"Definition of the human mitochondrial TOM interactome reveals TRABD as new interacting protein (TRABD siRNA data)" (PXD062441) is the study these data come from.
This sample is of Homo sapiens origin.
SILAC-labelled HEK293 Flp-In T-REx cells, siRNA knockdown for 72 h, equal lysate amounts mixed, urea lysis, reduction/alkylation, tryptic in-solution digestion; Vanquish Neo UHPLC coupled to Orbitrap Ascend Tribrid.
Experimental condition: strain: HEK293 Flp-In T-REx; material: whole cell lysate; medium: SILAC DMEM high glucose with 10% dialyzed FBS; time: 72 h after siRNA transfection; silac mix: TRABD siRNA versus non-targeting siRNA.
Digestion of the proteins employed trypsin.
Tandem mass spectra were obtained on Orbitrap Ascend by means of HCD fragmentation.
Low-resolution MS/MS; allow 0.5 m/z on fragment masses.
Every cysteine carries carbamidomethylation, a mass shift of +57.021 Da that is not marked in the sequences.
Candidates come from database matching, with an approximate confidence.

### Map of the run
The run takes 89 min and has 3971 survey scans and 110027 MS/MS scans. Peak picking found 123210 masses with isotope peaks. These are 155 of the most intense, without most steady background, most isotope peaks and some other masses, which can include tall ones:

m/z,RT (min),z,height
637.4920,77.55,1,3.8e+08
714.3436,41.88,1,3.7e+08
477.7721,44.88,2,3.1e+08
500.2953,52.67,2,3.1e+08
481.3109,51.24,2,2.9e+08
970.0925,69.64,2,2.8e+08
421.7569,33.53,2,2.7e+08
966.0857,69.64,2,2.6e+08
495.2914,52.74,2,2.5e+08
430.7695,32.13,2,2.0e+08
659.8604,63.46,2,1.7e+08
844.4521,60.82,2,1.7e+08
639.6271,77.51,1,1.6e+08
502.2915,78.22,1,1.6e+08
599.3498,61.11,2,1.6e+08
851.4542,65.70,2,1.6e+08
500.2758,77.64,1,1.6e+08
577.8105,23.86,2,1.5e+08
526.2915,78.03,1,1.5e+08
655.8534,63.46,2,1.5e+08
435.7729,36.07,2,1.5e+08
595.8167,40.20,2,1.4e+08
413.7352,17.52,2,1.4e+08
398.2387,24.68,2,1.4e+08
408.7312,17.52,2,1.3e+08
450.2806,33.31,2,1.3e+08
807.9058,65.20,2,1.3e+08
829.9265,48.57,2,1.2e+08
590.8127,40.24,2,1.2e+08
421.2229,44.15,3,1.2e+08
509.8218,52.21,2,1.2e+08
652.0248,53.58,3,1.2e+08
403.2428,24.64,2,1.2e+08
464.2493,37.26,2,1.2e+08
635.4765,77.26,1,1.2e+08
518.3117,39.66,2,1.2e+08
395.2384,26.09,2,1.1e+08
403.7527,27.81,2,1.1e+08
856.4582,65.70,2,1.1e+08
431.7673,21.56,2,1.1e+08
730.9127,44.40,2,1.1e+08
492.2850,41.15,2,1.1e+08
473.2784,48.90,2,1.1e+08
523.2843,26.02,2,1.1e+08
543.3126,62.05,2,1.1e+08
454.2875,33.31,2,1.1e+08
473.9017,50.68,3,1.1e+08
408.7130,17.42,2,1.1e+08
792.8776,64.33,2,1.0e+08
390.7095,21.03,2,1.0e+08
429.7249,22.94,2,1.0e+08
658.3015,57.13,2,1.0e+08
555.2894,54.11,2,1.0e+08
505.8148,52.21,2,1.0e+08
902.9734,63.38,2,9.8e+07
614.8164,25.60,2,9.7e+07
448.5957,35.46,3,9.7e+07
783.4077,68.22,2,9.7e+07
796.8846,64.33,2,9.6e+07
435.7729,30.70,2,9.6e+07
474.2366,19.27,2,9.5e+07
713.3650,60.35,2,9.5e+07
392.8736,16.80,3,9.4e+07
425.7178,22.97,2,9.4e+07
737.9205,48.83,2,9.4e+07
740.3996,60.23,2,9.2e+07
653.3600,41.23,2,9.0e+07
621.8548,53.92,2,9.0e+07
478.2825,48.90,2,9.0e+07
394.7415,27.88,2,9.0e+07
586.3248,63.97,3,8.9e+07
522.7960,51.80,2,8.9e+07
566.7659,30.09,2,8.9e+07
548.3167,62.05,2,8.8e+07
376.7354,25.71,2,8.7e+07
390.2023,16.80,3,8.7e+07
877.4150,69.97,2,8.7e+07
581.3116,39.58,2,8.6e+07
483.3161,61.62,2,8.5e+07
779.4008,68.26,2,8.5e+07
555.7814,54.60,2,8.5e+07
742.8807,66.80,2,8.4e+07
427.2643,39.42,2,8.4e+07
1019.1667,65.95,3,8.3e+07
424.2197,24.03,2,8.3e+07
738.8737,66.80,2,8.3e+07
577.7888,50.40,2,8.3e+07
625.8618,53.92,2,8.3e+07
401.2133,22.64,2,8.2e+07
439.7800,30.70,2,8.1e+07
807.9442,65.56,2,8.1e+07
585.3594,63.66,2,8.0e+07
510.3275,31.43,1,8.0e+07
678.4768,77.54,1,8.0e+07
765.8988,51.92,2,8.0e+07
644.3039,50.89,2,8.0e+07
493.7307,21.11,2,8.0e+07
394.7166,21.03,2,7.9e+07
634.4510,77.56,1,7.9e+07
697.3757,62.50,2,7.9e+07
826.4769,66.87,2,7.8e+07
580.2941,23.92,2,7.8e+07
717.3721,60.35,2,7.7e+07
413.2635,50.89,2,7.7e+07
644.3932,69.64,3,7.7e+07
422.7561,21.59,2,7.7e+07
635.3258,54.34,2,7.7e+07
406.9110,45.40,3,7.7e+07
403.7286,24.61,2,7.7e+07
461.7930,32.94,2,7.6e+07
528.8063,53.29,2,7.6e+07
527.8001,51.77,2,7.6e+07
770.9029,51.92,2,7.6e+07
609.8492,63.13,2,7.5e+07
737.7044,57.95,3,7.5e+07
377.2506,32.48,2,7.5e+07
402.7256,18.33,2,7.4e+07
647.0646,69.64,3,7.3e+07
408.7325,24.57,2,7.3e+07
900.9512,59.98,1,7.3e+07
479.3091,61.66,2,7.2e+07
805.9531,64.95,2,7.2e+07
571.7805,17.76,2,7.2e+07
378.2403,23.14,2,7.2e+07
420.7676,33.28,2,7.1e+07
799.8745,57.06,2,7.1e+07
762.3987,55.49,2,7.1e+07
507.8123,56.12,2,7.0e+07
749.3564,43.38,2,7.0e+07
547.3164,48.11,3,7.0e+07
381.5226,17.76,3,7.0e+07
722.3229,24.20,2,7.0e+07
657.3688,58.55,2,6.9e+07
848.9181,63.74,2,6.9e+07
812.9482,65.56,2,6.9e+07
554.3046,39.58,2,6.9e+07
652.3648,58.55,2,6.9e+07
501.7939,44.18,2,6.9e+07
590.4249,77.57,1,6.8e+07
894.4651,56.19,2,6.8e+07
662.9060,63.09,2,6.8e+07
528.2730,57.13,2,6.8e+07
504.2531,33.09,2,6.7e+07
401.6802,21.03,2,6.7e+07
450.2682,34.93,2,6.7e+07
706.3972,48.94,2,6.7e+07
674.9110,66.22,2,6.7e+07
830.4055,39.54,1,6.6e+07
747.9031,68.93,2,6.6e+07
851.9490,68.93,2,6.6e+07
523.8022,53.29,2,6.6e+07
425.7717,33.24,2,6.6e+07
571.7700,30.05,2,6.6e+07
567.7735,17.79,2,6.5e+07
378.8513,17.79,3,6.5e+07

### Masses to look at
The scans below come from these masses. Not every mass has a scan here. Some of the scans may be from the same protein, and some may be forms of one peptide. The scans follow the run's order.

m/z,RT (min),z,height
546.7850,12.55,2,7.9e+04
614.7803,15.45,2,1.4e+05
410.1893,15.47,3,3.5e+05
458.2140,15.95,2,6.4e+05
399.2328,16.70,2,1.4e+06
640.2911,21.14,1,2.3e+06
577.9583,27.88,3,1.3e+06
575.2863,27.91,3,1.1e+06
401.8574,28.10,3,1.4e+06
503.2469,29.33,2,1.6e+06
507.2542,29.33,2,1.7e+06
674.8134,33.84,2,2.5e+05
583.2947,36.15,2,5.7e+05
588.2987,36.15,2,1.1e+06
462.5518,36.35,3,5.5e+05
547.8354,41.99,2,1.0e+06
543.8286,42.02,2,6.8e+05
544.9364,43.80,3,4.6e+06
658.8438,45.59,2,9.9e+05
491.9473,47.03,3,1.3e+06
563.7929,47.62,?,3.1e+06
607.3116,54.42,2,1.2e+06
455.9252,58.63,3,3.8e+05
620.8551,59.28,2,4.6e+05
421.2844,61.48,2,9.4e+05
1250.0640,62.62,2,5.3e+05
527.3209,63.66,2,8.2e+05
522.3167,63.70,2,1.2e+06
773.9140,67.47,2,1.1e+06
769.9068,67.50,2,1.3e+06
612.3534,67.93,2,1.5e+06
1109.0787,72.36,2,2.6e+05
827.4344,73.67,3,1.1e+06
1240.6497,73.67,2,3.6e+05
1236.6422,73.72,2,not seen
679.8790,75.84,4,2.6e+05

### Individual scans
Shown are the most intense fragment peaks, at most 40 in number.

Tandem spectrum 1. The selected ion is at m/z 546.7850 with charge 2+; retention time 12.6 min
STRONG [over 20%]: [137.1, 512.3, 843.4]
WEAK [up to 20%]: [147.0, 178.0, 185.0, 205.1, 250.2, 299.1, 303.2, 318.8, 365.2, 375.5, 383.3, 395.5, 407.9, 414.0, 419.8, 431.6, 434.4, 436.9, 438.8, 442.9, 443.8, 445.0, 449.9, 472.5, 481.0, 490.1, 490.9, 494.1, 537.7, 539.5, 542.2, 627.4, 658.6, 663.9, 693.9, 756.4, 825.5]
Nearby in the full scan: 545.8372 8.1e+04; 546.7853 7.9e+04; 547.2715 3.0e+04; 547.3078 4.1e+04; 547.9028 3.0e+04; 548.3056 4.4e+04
Interpretation: LK[Label:13C(6)15N(2)]SEDEPTR[Label:13C(6)15N(4)]
Posterior probability: 99%
Protein: Transportin-1 (TNPO1, Q92973) (or a close relative)
Explained peaks: b_2 at 250.2; y_3-H2O at 365.2; y_3 at 383.3; y_8^2 at 490.1; y_4 at 512.3; precursor-H2O^2 at 537.7; y_5 at 627.4; y_6 at 756.4; y_7 at 843.4

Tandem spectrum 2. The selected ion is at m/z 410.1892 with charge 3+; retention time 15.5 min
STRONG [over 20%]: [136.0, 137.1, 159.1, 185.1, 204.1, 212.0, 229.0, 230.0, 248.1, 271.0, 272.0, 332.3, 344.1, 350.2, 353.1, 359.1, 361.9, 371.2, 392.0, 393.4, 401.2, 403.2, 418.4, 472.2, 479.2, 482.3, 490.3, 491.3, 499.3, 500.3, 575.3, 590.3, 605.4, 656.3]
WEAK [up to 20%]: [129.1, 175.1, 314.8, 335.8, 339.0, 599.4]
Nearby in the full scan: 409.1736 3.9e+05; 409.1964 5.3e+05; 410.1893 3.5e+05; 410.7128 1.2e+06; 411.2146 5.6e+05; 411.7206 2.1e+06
Interpretation: DNEEK[Label:13C(6)15N(2)]DSAFR[Label:13C(6)15N(4)]
Posterior probability: 99%
Protein: Transportin-1 (TNPO1, Q92973) (or a close relative)
Explained peaks: y_1 at 185.1; b_2-H2O at 212.0; y_6^3 at 248.1; y_2 at 332.3; b_3 at 359.1; y_6^2 at 371.2; y_3 at 403.2; y_4-H2O at 472.2; y_4 at 490.3; y_8^2 at 500.3; y_5 at 605.4

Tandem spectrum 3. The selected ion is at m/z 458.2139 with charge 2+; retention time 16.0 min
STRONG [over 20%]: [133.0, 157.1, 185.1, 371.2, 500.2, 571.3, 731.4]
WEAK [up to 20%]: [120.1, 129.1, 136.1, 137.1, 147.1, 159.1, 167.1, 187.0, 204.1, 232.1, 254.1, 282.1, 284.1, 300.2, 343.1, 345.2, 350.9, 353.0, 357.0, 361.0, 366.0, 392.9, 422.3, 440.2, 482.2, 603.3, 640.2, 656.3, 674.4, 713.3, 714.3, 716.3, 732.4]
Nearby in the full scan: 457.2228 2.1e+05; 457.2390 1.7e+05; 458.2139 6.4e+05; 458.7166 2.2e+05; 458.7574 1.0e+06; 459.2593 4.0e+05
Interpretation: ALCAEADR[Label:13C(6)15N(4)]
Posterior probability: 99%
Protein: Spectrin alpha chain, non-erythrocytic 1 (SPTAN1, Q13813)
Explained peaks: a_2 at 157.1; y_1 or b_2 at 185.1; y_2-H2O at 282.1; y_2 at 300.2; b_3 at 345.2; y_3 at 371.2; y_4-H2O at 482.2; y_4 at 500.2; y_5 at 571.3; y_6 at 731.4; y_6 iso1 at 732.4

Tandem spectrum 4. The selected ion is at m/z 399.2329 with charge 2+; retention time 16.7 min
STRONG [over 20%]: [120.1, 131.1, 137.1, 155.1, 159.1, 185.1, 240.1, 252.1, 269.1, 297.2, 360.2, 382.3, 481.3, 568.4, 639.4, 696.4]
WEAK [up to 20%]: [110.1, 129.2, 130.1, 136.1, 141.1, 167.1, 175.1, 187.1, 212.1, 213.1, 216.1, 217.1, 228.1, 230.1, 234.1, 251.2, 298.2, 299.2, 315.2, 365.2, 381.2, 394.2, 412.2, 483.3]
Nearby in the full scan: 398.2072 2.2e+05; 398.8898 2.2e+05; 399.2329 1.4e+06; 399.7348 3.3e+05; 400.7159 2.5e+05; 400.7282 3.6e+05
Interpretation: TGASVLNK[Label:13C(6)15N(2)]
Posterior probability: 99%
Protein: ATP-dependent RNA helicase DDX1 (DDX1, Q92499)
Explained peaks: a_2 at 131.1; y_1-H2O at 137.1; b_2-H2O at 141.1; y_1 at 155.1; b_2 at 159.1; b_3-H2O at 212.1; b_3 at 230.1; y_2-H2O at 251.2; y_2-NH3 at 252.1; y_2 at 269.1; b_4-H2O at 299.2; y_3-NH3 at 365.2; y_3 at 382.3; y_4 at 481.3; y_5 at 568.4; y_6 at 639.4; y_7 at 696.4

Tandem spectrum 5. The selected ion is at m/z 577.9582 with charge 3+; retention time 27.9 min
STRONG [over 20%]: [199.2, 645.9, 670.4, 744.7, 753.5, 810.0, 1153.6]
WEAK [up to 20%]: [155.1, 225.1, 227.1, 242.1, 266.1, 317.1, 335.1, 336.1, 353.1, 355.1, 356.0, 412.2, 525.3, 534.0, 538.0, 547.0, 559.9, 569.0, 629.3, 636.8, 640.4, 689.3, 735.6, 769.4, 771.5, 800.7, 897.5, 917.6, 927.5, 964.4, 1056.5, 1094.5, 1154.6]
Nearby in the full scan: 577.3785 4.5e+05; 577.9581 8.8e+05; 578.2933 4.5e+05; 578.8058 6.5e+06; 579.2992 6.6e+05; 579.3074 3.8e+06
Interpretation: LIQSHPESAEDLQEK[Label:13C(6)15N(2)]
Posterior probability: 99%
Protein: Spectrin alpha chain, non-erythrocytic 1 (SPTAN1, Q13813)
Explained peaks: y_1 at 155.1; a_2 at 199.2; b_2 at 227.1; y_2-H2O at 266.1; y_3 at 412.2; y_4 at 525.3; b_10-H2O^2 at 538.0; b_10^2 at 547.0; y_11-H2O^2 at 636.8; y_5 at 640.4; y_11^2 at 645.9; y_12^2 at 689.3; y_13^2 at 753.5; y_6 at 769.4; y_14^2 at 810.0; y_8 at 927.5; y_9 at 1056.5; y_10 at 1153.6; y_10 iso1 at 1154.6

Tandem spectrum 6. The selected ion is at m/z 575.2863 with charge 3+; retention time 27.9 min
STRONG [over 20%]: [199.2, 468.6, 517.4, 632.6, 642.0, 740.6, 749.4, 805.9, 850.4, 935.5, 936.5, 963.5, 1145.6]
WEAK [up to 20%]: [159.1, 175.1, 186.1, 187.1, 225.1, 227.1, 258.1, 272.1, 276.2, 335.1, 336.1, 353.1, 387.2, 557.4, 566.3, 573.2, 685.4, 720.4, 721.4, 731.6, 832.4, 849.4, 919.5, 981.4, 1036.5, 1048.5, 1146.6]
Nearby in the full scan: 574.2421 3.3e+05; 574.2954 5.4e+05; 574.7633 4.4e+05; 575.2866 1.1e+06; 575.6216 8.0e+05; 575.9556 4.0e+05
Against scan 5, this peptide measures about 8.02 Da lighter. Shared peaks include that scan's b_2. Moved by the same mass, divided by the ion's charge: scan 5's y_4 to 517.4, y_8 to 919.5, y_9 to 1048.5, y_10 to 1145.6, y_11^2 to 642.0.
Interpretation: LIQSHPESAEDLQEK
Posterior probability: 99%
Protein: Spectrin alpha chain, non-erythrocytic 1 (SPTAN1, Q13813)
Explained peaks: a_2 at 199.2; b_2 at 227.1; y_2 at 276.2; y_3-NH3 at 387.2; y_4 at 517.4; y_10^2 at 573.2; y_11^2 at 642.0; y_12^2 at 685.4; y_13^2 at 749.4; y_14^2 at 805.9; y_7 at 832.4; y_8 at 919.5; b_9 at 963.5; y_9 at 1048.5; y_10 at 1145.6; y_10 iso1 at 1146.6

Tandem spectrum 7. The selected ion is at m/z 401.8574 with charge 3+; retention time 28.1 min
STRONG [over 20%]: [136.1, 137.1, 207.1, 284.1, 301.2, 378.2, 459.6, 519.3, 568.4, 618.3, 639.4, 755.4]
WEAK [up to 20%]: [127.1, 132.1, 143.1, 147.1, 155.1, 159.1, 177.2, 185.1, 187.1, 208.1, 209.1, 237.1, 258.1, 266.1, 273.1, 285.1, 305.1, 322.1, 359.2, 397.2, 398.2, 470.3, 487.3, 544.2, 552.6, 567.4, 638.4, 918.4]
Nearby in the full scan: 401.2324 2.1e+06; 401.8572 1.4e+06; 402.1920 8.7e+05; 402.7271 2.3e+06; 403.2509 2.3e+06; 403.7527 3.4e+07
Interpretation: VWYHVCSSR[Label:13C(6)15N(4)]
Posterior probability: 99%
Protein: ATP-dependent RNA helicase DDX1 (DDX1, Q92499)
Explained peaks: Imm-Y at 136.1; Imm-W at 159.1; y_1 at 185.1; a_2 at 258.1; y_3 at 359.2; y_6^2 at 378.2; y_7^2 at 459.6; y_4 at 519.3; y_5 at 618.3; y_6 at 755.4; y_7 at 918.4

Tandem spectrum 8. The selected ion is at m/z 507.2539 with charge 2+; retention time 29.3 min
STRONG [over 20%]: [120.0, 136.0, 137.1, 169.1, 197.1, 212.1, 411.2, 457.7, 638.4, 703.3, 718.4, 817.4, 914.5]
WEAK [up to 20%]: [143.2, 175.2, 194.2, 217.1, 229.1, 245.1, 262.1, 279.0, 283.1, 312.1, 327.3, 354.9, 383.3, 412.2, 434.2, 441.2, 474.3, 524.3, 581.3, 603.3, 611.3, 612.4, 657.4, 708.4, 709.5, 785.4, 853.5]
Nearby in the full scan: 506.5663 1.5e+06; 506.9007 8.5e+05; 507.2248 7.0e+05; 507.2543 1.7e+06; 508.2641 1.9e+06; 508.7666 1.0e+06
Interpretation: VPVDEFDGK[Label:13C(6)15N(2)]
Posterior probability: 99%
Protein: ATP-dependent RNA helicase DDX1 (DDX1, Q92499)
Explained peaks: Imm-F at 120.0; a_2 at 169.1; y_2-H2O at 194.2; b_2 at 197.1; y_2 at 212.1; y_3 at 327.3; a_4 at 383.3; b_4 at 411.2; y_8^2 at 457.7; y_4 at 474.3; y_5 at 603.3; y_6 at 718.4; y_7 at 817.4; y_8 at 914.5

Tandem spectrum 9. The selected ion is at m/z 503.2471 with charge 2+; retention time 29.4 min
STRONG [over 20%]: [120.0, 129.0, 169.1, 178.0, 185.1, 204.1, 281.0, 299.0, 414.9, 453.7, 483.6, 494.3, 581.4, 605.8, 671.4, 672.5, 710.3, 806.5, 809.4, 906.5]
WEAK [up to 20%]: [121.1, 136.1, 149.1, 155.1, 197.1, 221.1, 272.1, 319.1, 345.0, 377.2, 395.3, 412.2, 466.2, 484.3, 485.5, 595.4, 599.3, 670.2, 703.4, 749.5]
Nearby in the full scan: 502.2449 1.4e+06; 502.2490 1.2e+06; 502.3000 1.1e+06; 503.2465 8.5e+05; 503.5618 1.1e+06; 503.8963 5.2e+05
Relative to scan 8, this peptide measures about 8.01 Da lighter. Shared peaks include that scan's b_2. Shifted by that mass: that scan's y_2 to 204.1, y_3 to 319.1, y_4 to 466.2, y_5 to 595.4, y_6 to 710.3.
Interpretation: VPVDEFDGK
Posterior probability: 99%
Protein: ATP-dependent RNA helicase DDX1 (DDX1, Q92499)
Explained peaks: Imm-F at 120.0; y_1-H2O at 129.0; a_2 at 169.1; b_2 at 197.1; y_2 at 204.1; y_3 at 319.1; y_8^2 at 453.7; y_4 at 466.2; precursor-H2O^2 at 494.3; y_5 at 595.4; y_6 at 710.3; y_7 at 809.4; y_8 at 906.5

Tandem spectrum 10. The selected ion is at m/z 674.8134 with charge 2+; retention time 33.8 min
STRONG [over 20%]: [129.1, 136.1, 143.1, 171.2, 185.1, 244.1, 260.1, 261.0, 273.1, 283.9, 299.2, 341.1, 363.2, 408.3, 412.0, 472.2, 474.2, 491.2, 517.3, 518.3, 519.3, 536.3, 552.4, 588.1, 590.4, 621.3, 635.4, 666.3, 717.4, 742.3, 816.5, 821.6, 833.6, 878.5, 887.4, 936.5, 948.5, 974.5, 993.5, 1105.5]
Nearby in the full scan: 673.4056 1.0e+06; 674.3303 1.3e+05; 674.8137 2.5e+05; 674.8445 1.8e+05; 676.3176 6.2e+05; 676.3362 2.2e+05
Interpretation: AATMSAVEAATCR[Label:13C(6)15N(4)]
Posterior probability: 99%
Protein: Pyrroline-5-carboxylate reductase 3 (PYCR3, Q53H96)
Explained peaks: b_2 at 143.1; y_1 at 185.1; b_3 at 244.1; y_4 at 517.3; y_5 at 588.1; y_6 at 717.4; y_7 at 816.5; y_8 at 887.4; y_9 at 974.5; y_10 at 1105.5

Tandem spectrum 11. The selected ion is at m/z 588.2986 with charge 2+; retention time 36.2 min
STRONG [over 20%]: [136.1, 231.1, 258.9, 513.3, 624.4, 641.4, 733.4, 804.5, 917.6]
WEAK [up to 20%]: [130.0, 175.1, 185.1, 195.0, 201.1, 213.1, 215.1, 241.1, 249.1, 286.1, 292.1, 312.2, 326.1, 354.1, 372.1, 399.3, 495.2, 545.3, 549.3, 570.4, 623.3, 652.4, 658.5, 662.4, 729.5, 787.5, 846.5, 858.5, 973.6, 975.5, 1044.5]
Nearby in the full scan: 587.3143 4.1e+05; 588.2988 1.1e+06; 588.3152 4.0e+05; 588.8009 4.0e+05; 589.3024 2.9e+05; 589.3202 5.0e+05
Interpretation: EELYQNLTR[Label:13C(6)15N(4)]
Posterior probability: 99%
Protein: Spectrin alpha chain, non-erythrocytic 1 (SPTAN1, Q13813)
Explained peaks: Imm-Y at 136.1; y_1 at 185.1; a_2 at 231.1; b_2-H2O at 241.1; b_2 at 258.9; y_2 at 286.1; y_5-H2O^2 at 312.2; b_3-H2O at 354.1; b_3 at 372.1; y_3 at 399.3; y_4-H2O at 495.2; y_4 at 513.3; y_5-H2O at 623.3; y_5-NH3 at 624.4; y_5 at 641.4; y_6-NH3 at 787.5; y_6 at 804.5; y_7 at 917.6

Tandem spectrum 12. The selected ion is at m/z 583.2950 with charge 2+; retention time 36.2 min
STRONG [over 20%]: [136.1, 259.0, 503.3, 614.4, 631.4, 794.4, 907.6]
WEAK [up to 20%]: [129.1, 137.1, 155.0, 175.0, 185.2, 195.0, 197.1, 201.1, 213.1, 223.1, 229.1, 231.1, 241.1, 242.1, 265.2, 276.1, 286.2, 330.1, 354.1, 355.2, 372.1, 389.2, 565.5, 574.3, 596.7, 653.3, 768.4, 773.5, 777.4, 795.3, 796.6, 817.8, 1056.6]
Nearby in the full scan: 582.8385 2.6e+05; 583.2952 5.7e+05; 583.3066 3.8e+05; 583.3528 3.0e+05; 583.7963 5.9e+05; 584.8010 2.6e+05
Compared with scan 11, the neutral mass is about 10.01 Da lighter. Shared peaks include scan 11's b_2 and b_3. Shifted by that mass: scan 11's y_1 to 175.0, y_2 to 276.1, y_3 to 389.2, y_4 to 503.3, y_5 to 631.4.
Interpretation: EELYQNLTR
Posterior probability: 99%
Protein: Spectrin alpha chain, non-erythrocytic 1 (SPTAN1, Q13813)
Explained peaks: Imm-Y at 136.1; y_1 at 175.0; a_2 at 231.1; b_2-H2O at 241.1; b_2 at 259.0; y_2 at 276.1; b_3-H2O at 354.1; b_3 at 372.1; y_3 at 389.2; y_4 at 503.3; precursor-H2O^2 at 574.3; y_5 at 631.4; b_6 or y_6-NH3 at 777.4; y_6 at 794.4; y_6 iso1 at 795.3; y_7 at 907.6

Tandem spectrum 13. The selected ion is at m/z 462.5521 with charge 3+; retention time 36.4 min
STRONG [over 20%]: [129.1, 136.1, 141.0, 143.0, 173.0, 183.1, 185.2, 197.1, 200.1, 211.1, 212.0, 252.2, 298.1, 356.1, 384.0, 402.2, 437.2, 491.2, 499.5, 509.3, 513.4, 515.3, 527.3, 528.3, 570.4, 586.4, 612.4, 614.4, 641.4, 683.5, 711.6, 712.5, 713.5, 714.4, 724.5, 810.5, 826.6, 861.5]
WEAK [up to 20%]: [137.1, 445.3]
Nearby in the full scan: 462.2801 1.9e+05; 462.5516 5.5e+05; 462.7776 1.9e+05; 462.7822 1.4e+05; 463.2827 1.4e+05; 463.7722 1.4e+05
Interpretation: NLCHFQALGCR[Label:13C(6)15N(4)]
Posterior probability: 99%
Protein: Pyrroline-5-carboxylate reductase 3 (PYCR3, Q53H96)
Explained peaks: y_1 at 185.2; a_2 at 200.1; y_3 at 402.2; y_4 at 515.3; y_5 at 586.4; y_7 at 861.5

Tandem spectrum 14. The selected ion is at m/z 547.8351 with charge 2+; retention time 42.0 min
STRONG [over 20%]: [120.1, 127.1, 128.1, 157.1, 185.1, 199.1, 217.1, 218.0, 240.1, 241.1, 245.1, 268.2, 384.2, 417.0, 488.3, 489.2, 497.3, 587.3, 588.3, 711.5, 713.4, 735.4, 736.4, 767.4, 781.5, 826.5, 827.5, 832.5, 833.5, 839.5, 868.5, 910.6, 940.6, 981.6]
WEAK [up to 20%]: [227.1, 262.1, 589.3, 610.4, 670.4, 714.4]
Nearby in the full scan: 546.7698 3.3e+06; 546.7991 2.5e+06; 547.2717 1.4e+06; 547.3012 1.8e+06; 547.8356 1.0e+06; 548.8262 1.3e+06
Interpretation: IAAQTLLGTAK[Label:13C(6)15N(2)]
Posterior probability: 99%
Protein: Pyrroline-5-carboxylate reductase 3 (PYCR3, Q53H96)
Explained peaks: a_2 at 157.1; b_2 at 185.1; y_4 or b_4 at 384.2; y_5 at 497.3; y_6 at 610.4; y_7 at 711.5; y_8 at 839.5; y_9 at 910.6; b_10 at 940.6; y_10 at 981.6

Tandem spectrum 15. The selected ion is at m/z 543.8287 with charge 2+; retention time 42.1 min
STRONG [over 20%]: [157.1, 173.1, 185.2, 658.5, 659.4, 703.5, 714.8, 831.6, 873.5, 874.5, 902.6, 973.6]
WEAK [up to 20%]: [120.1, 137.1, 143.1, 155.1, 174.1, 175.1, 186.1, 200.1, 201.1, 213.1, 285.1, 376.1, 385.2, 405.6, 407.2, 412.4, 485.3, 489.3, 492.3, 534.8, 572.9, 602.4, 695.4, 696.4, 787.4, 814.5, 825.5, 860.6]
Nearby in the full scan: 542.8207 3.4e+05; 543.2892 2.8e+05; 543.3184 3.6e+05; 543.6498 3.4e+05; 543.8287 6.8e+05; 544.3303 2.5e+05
Compared with scan 14, this peptide measures about 8.01 Da lighter. Shared peaks include that scan's b_2. Moved by the same mass: that scan's y_5 to 489.3, y_6 to 602.4, y_7 to 703.5, y_8 to 831.6, y_9 to 902.6.
Interpretation: IAAQTLLGTAK
Posterior probability: 99%
Protein: Pyrroline-5-carboxylate reductase 3 (PYCR3, Q53H96)
Explained peaks: a_2 at 157.1; b_2 at 185.2; y_2-H2O at 200.1; y_2-NH3 at 201.1; y_4 at 376.1; b_5 at 485.3; y_5 at 489.3; precursor-H2O^2 at 534.8; y_6 at 602.4; y_7 at 703.5; y_8-NH3 at 814.5; y_8 at 831.6; y_9 at 902.6; y_10 at 973.6

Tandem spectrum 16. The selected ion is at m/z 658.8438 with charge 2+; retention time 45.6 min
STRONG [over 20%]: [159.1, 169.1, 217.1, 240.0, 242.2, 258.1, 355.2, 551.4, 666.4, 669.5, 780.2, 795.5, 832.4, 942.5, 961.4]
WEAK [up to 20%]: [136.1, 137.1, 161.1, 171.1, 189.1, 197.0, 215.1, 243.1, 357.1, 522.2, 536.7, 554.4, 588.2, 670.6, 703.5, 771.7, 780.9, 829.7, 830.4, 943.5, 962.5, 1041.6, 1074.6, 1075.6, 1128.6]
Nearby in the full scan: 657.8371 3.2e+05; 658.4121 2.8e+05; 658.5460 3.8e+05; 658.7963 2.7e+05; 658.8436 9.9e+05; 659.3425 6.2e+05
Interpretation: TSSVFEDPVISK[Label:13C(6)15N(2)]
Posterior probability: 99%
Protein: Small ribosomal subunit protein uS7m (MRPS7, Q9Y2R9)
Explained peaks: a_2 at 161.1; b_2-H2O at 171.1; b_2 at 189.1; y_2 at 242.2; b_3-H2O at 258.1; y_3 at 355.2; b_4-H2O at 357.1; b_5 at 522.2; y_5 at 551.4; y_6 at 666.4; y_7 at 795.5; y_8 at 942.5; y_8 iso1 at 943.5; b_9 at 962.5; y_9 at 1041.6; b_10 at 1075.6; y_10 at 1128.6

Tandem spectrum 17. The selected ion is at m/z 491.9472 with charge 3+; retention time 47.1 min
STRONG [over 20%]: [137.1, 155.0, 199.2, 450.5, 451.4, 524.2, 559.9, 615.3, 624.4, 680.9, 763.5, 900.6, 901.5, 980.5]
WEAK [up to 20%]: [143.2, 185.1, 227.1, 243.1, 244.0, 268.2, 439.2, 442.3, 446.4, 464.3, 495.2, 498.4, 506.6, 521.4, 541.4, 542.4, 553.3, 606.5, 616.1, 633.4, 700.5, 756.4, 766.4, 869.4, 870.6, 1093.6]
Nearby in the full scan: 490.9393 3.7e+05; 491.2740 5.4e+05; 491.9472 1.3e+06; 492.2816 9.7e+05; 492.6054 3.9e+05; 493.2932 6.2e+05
Interpretation: LLEAFHNQGPVIK[Label:13C(6)15N(2)]
Posterior probability: 99%
Protein: Small ribosomal subunit protein uS7m (MRPS7, Q9Y2R9)
Explained peaks: y_1-H2O at 137.1; y_1 at 155.0; a_2 at 199.2; b_2 at 227.1; y_2 at 268.2; y_8^2 at 450.5; y_4 at 464.3; y_5 at 521.4; y_9^2 at 524.2; y_10^2 at 559.9; y_11-H2O^2 at 615.3; y_11^2 at 624.4; y_12^2 at 680.9; y_7 at 763.5; y_8 at 900.6

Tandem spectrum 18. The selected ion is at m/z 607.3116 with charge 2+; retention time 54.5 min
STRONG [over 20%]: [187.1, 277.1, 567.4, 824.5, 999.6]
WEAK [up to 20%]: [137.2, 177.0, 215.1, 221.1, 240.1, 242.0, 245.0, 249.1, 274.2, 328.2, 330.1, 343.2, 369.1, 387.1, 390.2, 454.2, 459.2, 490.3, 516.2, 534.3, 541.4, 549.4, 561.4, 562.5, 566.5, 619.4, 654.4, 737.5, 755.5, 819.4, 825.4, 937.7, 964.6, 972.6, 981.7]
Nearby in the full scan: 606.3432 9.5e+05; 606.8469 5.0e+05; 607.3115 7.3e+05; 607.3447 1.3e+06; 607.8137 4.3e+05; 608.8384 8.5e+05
Interpretation: DVDETISWIK[Label:13C(6)15N(2)]
Posterior probability: 99%
Protein: Spectrin alpha chain, non-erythrocytic 1 (SPTAN1, Q13813)
Explained peaks: y_1-H2O at 137.2; a_2 at 187.1; b_2 at 215.1; b_3 at 330.1; y_3 at 454.2; b_4 at 459.2; y_4 at 541.4; y_5 at 654.4; y_6-H2O at 737.5; y_6 at 755.5; y_8-H2O at 981.7; y_8 at 999.6

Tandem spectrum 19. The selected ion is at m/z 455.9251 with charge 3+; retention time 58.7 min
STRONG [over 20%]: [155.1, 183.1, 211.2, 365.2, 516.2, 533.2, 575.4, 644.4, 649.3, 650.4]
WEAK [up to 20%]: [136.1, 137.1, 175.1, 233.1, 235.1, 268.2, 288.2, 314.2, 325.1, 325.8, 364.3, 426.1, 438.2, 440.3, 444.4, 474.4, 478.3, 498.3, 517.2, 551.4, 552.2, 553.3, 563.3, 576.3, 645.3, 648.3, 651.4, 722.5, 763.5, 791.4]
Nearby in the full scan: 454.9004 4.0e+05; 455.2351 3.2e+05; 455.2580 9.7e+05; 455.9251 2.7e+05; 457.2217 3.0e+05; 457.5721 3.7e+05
Interpretation: R[Label:13C(6)15N(4)]FSDQFPLPLK[Label:13C(6)15N(2)]
Posterior probability: 99%
Protein: Transportin-1 (TNPO1, Q92973)
Explained peaks: y_1-H2O at 137.1; y_1 at 155.1; y_3^2 at 183.1; y_2 at 268.2; y_5^2 at 288.2; b_2 at 314.2; y_3 at 365.2; y_8-H2O^2 at 474.4; y_4 at 478.3; b_4-H2O at 498.3; b_4 at 516.2; b_4 iso1 at 517.2; y_5 at 575.4; y_5 iso1 at 576.3; b_5 at 644.4; b_5 iso1 at 645.3; y_6 at 722.5; b_6 at 791.4

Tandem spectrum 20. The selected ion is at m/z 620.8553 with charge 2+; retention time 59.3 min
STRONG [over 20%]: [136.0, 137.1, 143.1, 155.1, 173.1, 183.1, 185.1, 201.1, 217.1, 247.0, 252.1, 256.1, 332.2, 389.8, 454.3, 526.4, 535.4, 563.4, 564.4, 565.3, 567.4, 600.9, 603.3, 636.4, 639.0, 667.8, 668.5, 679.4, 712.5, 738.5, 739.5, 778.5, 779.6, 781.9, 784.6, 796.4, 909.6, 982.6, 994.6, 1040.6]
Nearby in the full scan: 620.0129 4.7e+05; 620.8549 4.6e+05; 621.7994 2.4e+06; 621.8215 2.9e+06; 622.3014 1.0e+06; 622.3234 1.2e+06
Interpretation: SLMIQTLEAVK[Label:13C(6)15N(2)]
Posterior probability: 99%
Protein: Small ribosomal subunit protein uS7m (MRPS7, Q9Y2R9)
Explained peaks: y_1 at 155.1; a_2 at 173.1; b_2-H2O at 183.1; b_2 at 201.1; b_3 at 332.2; y_7-H2O^2 at 389.8; y_4 at 454.3; y_5 at 567.4; y_6 at 668.5; y_7-H2O at 778.5; y_7 at 796.4; y_8 at 909.6; y_9 at 1040.6

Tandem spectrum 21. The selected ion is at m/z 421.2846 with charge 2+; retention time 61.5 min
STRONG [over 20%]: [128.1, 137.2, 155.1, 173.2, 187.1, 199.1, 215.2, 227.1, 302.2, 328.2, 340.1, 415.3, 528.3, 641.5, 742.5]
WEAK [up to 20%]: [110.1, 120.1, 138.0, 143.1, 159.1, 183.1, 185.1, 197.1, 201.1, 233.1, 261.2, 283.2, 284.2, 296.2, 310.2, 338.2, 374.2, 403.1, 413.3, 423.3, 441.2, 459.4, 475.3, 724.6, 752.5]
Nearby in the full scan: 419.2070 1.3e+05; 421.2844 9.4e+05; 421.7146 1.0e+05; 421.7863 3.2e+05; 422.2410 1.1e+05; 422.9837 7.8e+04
Interpretation: VTLIIFK[Label:13C(6)15N(2)]
Posterior probability: 90%
Lower-ranked matches: VTLLLFK[Label:13C(6)15N(2)] 5%
I/L variants: identical fragment masses.
Protein: Dolichyldiphosphatase 1 (DOLPP1, Q86YN1) (or a close relative)
Explained peaks under the best match: Imm-F at 120.1; y_1-H2O at 137.2; y_1 at 155.1; a_2 at 173.2; b_2-H2O at 183.1; b_2 at 201.1; y_2-H2O at 284.2; b_3-H2O at 296.2; y_2 at 302.2; y_3 at 415.3; y_4 at 528.3; y_5 at 641.5; y_6-H2O at 724.6; y_6 at 742.5

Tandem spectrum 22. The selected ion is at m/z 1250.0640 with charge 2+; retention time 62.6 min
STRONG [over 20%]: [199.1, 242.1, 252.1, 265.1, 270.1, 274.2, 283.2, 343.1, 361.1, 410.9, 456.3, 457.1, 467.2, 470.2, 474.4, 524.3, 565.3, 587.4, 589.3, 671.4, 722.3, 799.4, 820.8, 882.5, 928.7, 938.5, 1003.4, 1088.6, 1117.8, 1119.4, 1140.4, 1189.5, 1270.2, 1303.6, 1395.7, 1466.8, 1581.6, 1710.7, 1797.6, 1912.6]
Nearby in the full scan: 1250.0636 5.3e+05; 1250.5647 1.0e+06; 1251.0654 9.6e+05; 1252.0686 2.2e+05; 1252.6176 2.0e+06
Interpretation: LCSLLDSEDYNTCEGAFGALQK[Label:13C(6)15N(2)]
Posterior probability: 99%
Protein: Transportin-1 (TNPO1, Q92973)
Explained peaks: y_2-H2O at 265.1; b_2 at 274.2; y_2 at 283.2; b_3-H2O at 343.1; b_3 at 361.1; b_4-H2O at 456.3; y_4 at 467.2; b_4 at 474.4; y_5 at 524.3; b_5 at 587.4; y_6 at 671.4; y_8 at 799.4; y_10 at 1088.6; y_11 at 1189.5; y_12 at 1303.6; y_13 at 1466.8; y_14 at 1581.6; y_15 at 1710.7; y_16 at 1797.6; y_17 at 1912.6

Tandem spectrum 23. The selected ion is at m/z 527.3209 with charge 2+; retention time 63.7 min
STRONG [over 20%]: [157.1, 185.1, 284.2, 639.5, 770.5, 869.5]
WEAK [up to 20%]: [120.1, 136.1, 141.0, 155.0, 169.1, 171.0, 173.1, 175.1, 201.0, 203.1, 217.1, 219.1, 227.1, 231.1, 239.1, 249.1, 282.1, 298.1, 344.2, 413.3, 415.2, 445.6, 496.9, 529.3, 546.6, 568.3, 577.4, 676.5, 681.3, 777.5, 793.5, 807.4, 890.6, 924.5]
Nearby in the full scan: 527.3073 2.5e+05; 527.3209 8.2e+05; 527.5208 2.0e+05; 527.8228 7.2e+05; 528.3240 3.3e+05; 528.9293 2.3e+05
Interpretation: ALVMLLEVR[Label:13C(6)15N(4)]
Posterior probability: 99%
Protein: Transportin-1 (TNPO1, Q92973) (or a close relative)
Explained peaks: a_2 at 157.1; y_1 or b_2 at 185.1; y_2 or b_3 at 284.2; y_3 at 413.3; b_4 at 415.2; y_5 at 639.5; y_6 at 770.5; y_7 at 869.5

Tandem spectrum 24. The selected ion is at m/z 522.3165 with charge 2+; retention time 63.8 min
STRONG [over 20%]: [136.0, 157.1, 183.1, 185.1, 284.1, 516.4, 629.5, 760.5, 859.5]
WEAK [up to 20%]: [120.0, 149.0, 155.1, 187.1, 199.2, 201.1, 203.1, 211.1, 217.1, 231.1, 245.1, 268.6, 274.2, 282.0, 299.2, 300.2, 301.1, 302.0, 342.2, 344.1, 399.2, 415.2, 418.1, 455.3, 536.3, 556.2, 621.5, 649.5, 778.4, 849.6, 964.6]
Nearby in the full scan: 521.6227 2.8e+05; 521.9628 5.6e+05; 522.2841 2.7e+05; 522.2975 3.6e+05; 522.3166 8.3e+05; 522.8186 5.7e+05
Against scan 23, the neutral mass is about 10.01 Da lighter. Shared peaks include scan 23's b_4. Moved by the same mass: that scan's y_5 to 629.5, y_6 to 760.5, y_7 to 859.5.
Interpretation: ALVMLLEVR
Posterior probability: 99%
Protein: Transportin-1 (TNPO1, Q92973) (or a close relative)
Explained peaks: a_2 or y_1-H2O at 157.1; b_2 at 185.1; y_2 at 274.2; b_3 at 284.1; b_4 at 415.2; y_4 at 516.4; y_5 at 629.5; y_6 at 760.5; y_7 at 859.5

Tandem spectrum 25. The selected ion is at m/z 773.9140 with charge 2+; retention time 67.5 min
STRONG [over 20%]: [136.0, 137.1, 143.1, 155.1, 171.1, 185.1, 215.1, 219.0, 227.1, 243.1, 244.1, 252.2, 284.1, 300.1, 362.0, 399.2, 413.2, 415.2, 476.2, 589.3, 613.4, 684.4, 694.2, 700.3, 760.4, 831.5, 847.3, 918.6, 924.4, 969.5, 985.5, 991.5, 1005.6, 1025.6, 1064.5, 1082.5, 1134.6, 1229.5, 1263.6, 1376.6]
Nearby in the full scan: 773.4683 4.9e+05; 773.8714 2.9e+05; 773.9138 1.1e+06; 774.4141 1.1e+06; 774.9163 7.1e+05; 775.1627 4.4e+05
Interpretation: GLLEESSFATLFPK[Label:13C(6)15N(2)]
Posterior probability: 99%
Protein: KRR1 small subunit processome component homolog (KRR1, Q13601)
Explained peaks: y_1-H2O at 137.1; a_2 at 143.1; y_1 at 155.1; b_2 at 171.1; y_2 at 252.2; b_3 at 284.1; y_3 at 399.2; b_4 at 413.2; y_5 at 613.4; y_6 at 684.4; y_7 at 831.5; y_8 at 918.6; y_9 at 1005.6; y_10 at 1134.6; y_11 at 1263.6; y_12 at 1376.6

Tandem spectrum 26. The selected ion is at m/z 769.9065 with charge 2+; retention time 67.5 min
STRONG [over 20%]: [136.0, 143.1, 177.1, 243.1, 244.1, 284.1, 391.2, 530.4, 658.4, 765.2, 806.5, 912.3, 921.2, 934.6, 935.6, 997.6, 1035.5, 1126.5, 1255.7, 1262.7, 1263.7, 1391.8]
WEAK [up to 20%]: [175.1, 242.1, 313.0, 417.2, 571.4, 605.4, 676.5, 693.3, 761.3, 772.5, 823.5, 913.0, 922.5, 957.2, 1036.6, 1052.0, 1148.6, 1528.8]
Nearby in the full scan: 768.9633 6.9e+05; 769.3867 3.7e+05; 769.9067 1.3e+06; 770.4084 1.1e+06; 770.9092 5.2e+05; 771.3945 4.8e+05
Relative to scan 25, the neutral mass is about 8.01 Da lighter. Shared peaks include that scan's b_3. Shifted by that mass: that scan's y_2 to 244.1, y_3 to 391.2, y_5 to 605.4, y_6 to 676.5, y_7 to 823.5.
Interpretation: GLLEESSFATLFPK
Posterior probability: 99%
Protein: KRR1 small subunit processome component homolog (KRR1, Q13601)
Explained peaks: a_2 at 143.1; y_2 at 244.1; b_3 at 284.1; y_3 at 391.2; y_5 at 605.4; y_6-H2O at 658.4; y_6 at 676.5; y_7-NH3 at 806.5; y_7 at 823.5; b_9 at 934.6; b_9 iso1 at 935.6; y_9 at 997.6; b_10 at 1035.5; b_10 iso1 at 1036.6; y_10 at 1126.5; b_11 at 1148.6; y_11 at 1255.7

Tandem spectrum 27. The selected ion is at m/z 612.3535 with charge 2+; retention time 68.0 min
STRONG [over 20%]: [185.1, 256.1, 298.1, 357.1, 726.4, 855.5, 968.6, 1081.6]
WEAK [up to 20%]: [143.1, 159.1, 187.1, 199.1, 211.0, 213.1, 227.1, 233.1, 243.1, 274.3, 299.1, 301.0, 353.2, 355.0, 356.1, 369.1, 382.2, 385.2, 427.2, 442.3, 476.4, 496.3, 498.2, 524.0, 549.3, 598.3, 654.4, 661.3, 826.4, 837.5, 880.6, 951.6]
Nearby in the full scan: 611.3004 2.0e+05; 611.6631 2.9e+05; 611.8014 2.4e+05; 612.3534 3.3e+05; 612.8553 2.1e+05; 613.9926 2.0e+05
Interpretation: AALLELWELR[Label:13C(6)15N(4)]
Posterior probability: 99%
Protein: Spectrin alpha chain, non-erythrocytic 1 (SPTAN1, Q13813)
Explained peaks: b_2 at 143.1; Imm-W at 159.1; y_1 at 185.1; b_3 at 256.1; y_2 at 298.1; b_4 at 369.1; y_3 at 427.2; b_5 at 498.2; y_5 at 726.4; y_6-H2O at 837.5; y_6 at 855.5; y_7 at 968.6; y_8 at 1081.6

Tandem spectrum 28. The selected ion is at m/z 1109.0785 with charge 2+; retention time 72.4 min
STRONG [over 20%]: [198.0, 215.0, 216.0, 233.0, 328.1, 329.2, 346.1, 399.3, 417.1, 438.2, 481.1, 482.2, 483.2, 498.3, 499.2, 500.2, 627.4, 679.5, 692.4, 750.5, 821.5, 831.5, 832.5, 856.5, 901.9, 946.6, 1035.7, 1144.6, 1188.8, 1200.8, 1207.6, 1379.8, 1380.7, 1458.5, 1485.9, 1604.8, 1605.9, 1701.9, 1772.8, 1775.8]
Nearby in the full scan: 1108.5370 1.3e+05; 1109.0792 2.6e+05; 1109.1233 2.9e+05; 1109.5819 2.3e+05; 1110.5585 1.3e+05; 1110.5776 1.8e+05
Interpretation: MTLVASEDYGDTLAAIQGLLK[Label:13C(6)15N(2)]
Posterior probability: 99%
Protein: Spectrin alpha chain, non-erythrocytic 1 (SPTAN1, Q13813)
Explained peaks: b_2-H2O at 215.0; b_2 at 233.0; b_3-H2O at 328.1; b_3 at 346.1; y_4 at 438.2; b_5-H2O at 498.3; y_6 at 679.5; y_7 at 750.5; y_8 at 821.5; y_10 at 1035.7; y_12 at 1207.6; y_14 at 1485.9; y_16 at 1701.9; y_17 at 1772.8

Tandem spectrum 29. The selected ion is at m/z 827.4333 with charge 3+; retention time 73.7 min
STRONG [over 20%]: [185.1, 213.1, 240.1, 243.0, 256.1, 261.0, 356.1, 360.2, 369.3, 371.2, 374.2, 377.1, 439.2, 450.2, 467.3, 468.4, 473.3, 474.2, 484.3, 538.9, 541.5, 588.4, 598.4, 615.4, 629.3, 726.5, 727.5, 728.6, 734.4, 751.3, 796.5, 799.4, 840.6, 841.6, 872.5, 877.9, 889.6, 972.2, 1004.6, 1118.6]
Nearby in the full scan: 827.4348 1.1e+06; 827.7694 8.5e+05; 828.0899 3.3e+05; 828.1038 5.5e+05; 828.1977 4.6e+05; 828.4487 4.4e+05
Interpretation: LEQLNQYPDFNNYLIFVLTK[Label:13C(6)15N(2)]
Posterior probability: 99%
Protein: Transportin-1 (TNPO1, Q92973)
Explained peaks: y_3^2 at 185.1; y_2 at 256.1; y_3 at 369.3; b_3 at 371.2; b_4-NH3 at 467.3; y_4 at 468.4; b_4 at 484.3; b_5 or y_5-NH3 at 598.4; y_5 at 615.4; b_6 at 726.5; b_6 iso1 at 727.5; y_6 at 728.6; y_13^2 at 796.5; y_7 at 841.6; b_7-NH3 at 872.5; y_14^2 at 877.9; b_7 at 889.6; y_8 at 1004.6; y_9 at 1118.6

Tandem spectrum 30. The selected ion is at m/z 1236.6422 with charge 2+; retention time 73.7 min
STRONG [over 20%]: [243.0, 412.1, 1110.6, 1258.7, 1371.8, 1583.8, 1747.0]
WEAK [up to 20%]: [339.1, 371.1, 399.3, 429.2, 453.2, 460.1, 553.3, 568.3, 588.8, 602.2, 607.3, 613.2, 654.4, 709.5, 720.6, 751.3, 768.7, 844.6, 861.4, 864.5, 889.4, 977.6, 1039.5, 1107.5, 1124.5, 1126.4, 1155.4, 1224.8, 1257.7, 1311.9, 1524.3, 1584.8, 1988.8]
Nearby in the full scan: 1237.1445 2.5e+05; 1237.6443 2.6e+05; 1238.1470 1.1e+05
Compared with scan 29, this peptide measures about 8.01 Da lighter. Recurring here: scan 29's b_3 and b_7. Moved by the same mass: that scan's y_4 to 460.1, y_5 to 607.3, y_6 to 720.6, y_9 to 1110.6.
Interpretation: LEQLNQYPDFNNYLIFVLTK
Posterior probability: 99%
Protein: Transportin-1 (TNPO1, Q92973)
Explained peaks: b_2 at 243.0; b_3 at 371.1; y_4 at 460.1; y_5 at 607.3; y_10^2 at 613.2; b_6-NH3 at 709.5; y_6 at 720.6; a_7 at 861.4; b_7 at 889.4; y_9 at 1110.6; y_10 at 1224.8; y_11 at 1371.8; y_13 at 1583.8; y_13 iso1 at 1584.8; y_14 at 1747.0; y_16 at 1988.8

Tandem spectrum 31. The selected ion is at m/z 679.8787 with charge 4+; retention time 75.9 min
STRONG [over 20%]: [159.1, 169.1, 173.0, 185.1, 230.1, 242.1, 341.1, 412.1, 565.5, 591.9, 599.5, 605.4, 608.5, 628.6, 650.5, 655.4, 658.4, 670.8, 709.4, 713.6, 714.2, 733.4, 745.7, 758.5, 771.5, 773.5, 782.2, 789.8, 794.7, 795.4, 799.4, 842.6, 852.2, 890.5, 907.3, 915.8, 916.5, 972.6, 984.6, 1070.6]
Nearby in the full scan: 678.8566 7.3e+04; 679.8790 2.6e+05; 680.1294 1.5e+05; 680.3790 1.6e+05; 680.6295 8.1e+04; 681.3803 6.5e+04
Interpretation: TGAFSIPVIQIVYETLK[Label:13C(6)15N(2)]DQQEGK[Label:13C(6)15N(2)]K[Label:13C(6)15N(2)]
Posterior probability: 99%
Protein: ATP-dependent RNA helicase DDX1 (DDX1, Q92499)
Explained peaks: b_2 at 159.1; b_3 at 230.1; y_5 at 605.4; y_18^3 at 714.2; y_6 at 733.4; y_12^2 at 745.7; b_8 at 773.5; y_13^2 at 795.4; y_14^2 at 852.2; y_15^2 at 915.8; y_16^2 at 972.6; y_8 at 984.6; y_18^2 at 1070.6

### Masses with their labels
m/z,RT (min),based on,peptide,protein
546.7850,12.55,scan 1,LK[Label:13C(6)15N(2)]SEDEPTR[Label:13C(6)15N(4)],TNPO1 (or a close relative)
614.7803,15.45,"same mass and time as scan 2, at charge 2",DNEEK[Label:13C(6)15N(2)]DSAFR[Label:13C(6)15N(4)],TNPO1 (or a close relative)
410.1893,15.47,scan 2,DNEEK[Label:13C(6)15N(2)]DSAFR[Label:13C(6)15N(4)],TNPO1 (or a close relative)
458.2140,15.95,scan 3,ALCAEADR[Label:13C(6)15N(4)],SPTAN1
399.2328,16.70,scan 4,TGASVLNK[Label:13C(6)15N(2)],DDX1
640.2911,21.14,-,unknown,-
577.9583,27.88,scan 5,LIQSHPESAEDLQEK[Label:13C(6)15N(2)],SPTAN1
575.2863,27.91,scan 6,LIQSHPESAEDLQEK,SPTAN1
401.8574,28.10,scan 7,VWYHVCSSR[Label:13C(6)15N(4)],DDX1
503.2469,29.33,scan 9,VPVDEFDGK,DDX1
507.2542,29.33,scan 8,VPVDEFDGK[Label:13C(6)15N(2)],DDX1
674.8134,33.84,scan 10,AATMSAVEAATCR[Label:13C(6)15N(4)],PYCR3
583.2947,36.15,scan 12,EELYQNLTR,SPTAN1
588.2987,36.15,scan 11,EELYQNLTR[Label:13C(6)15N(4)],SPTAN1
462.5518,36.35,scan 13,NLCHFQALGCR[Label:13C(6)15N(4)],PYCR3
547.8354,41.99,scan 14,IAAQTLLGTAK[Label:13C(6)15N(2)],PYCR3
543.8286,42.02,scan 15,IAAQTLLGTAK,PYCR3
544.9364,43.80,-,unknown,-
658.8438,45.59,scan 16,TSSVFEDPVISK[Label:13C(6)15N(2)],MRPS7
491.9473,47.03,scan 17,LLEAFHNQGPVIK[Label:13C(6)15N(2)],MRPS7
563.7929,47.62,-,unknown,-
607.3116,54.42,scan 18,DVDETISWIK[Label:13C(6)15N(2)],SPTAN1
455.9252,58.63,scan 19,R[Label:13C(6)15N(4)]FSDQFPLPLK[Label:13C(6)15N(2)],TNPO1
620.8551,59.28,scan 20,SLMIQTLEAVK[Label:13C(6)15N(2)],MRPS7
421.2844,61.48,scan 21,VTLIIFK[Label:13C(6)15N(2)],DOLPP1 (or a close relative)
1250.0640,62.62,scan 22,LCSLLDSEDYNTCEGAFGALQK[Label:13C(6)15N(2)],TNPO1
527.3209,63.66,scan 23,ALVMLLEVR[Label:13C(6)15N(4)],TNPO1 (or a close relative)
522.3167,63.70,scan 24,ALVMLLEVR,TNPO1 (or a close relative)
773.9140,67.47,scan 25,GLLEESSFATLFPK[Label:13C(6)15N(2)],KRR1
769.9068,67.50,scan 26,GLLEESSFATLFPK,KRR1
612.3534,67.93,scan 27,AALLELWELR[Label:13C(6)15N(4)],SPTAN1
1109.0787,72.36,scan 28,MTLVASEDYGDTLAAIQGLLK[Label:13C(6)15N(2)],SPTAN1
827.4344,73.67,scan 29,LEQLNQYPDFNNYLIFVLTK[Label:13C(6)15N(2)],TNPO1
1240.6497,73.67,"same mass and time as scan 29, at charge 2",LEQLNQYPDFNNYLIFVLTK[Label:13C(6)15N(2)],TNPO1
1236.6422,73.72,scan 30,LEQLNQYPDFNNYLIFVLTK,TNPO1
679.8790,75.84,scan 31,TGAFSIPVIQIVYETLK[Label:13C(6)15N(2)]DQQEGK[Label:13C(6)15N(2)]K[Label:13C(6)15N(2)],DDX1

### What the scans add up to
- Scans 1, 2, 19, 22, 23, 24, 29 and 30: 6 peptides of Transportin-1 (TNPO1, Q92973). These scans cover residues 45-73, 141-162, 246-254, 814-823 and 879-889 of its 898 residues. 3 of the peptides could also come from a close relative.
- Scans 3, 5, 6, 11, 12, 18, 27 and 28: 6 peptides of Spectrin alpha chain, non-erythrocytic 1 (SPTAN1, Q13813). These scans cover residues 263-272, 313-320, 450-459, 1299-1313, 1890-1910 and 2427-2435 of its 2472 residues.
- Scans 4, 7, 8, 9 and 31: 4 peptides of ATP-dependent RNA helicase DDX1 (DDX1, Q92499). These scans cover residues 53-76, 83-90, 626-634 and 679-687 of its 740 residues.
- Scans 10, 13, 14 and 15: 3 peptides of Pyrroline-5-carboxylate reductase 3 (PYCR3, Q53H96). These scans cover residues 47-57, 208-218 and 255-267 of its 274 residues.
- Scans 16, 17 and 20: 3 peptides of Small ribosomal subunit protein uS7m (MRPS7, Q9Y2R9). These scans cover residues 82-93, 109-119 and 209-221 of its 242 residues.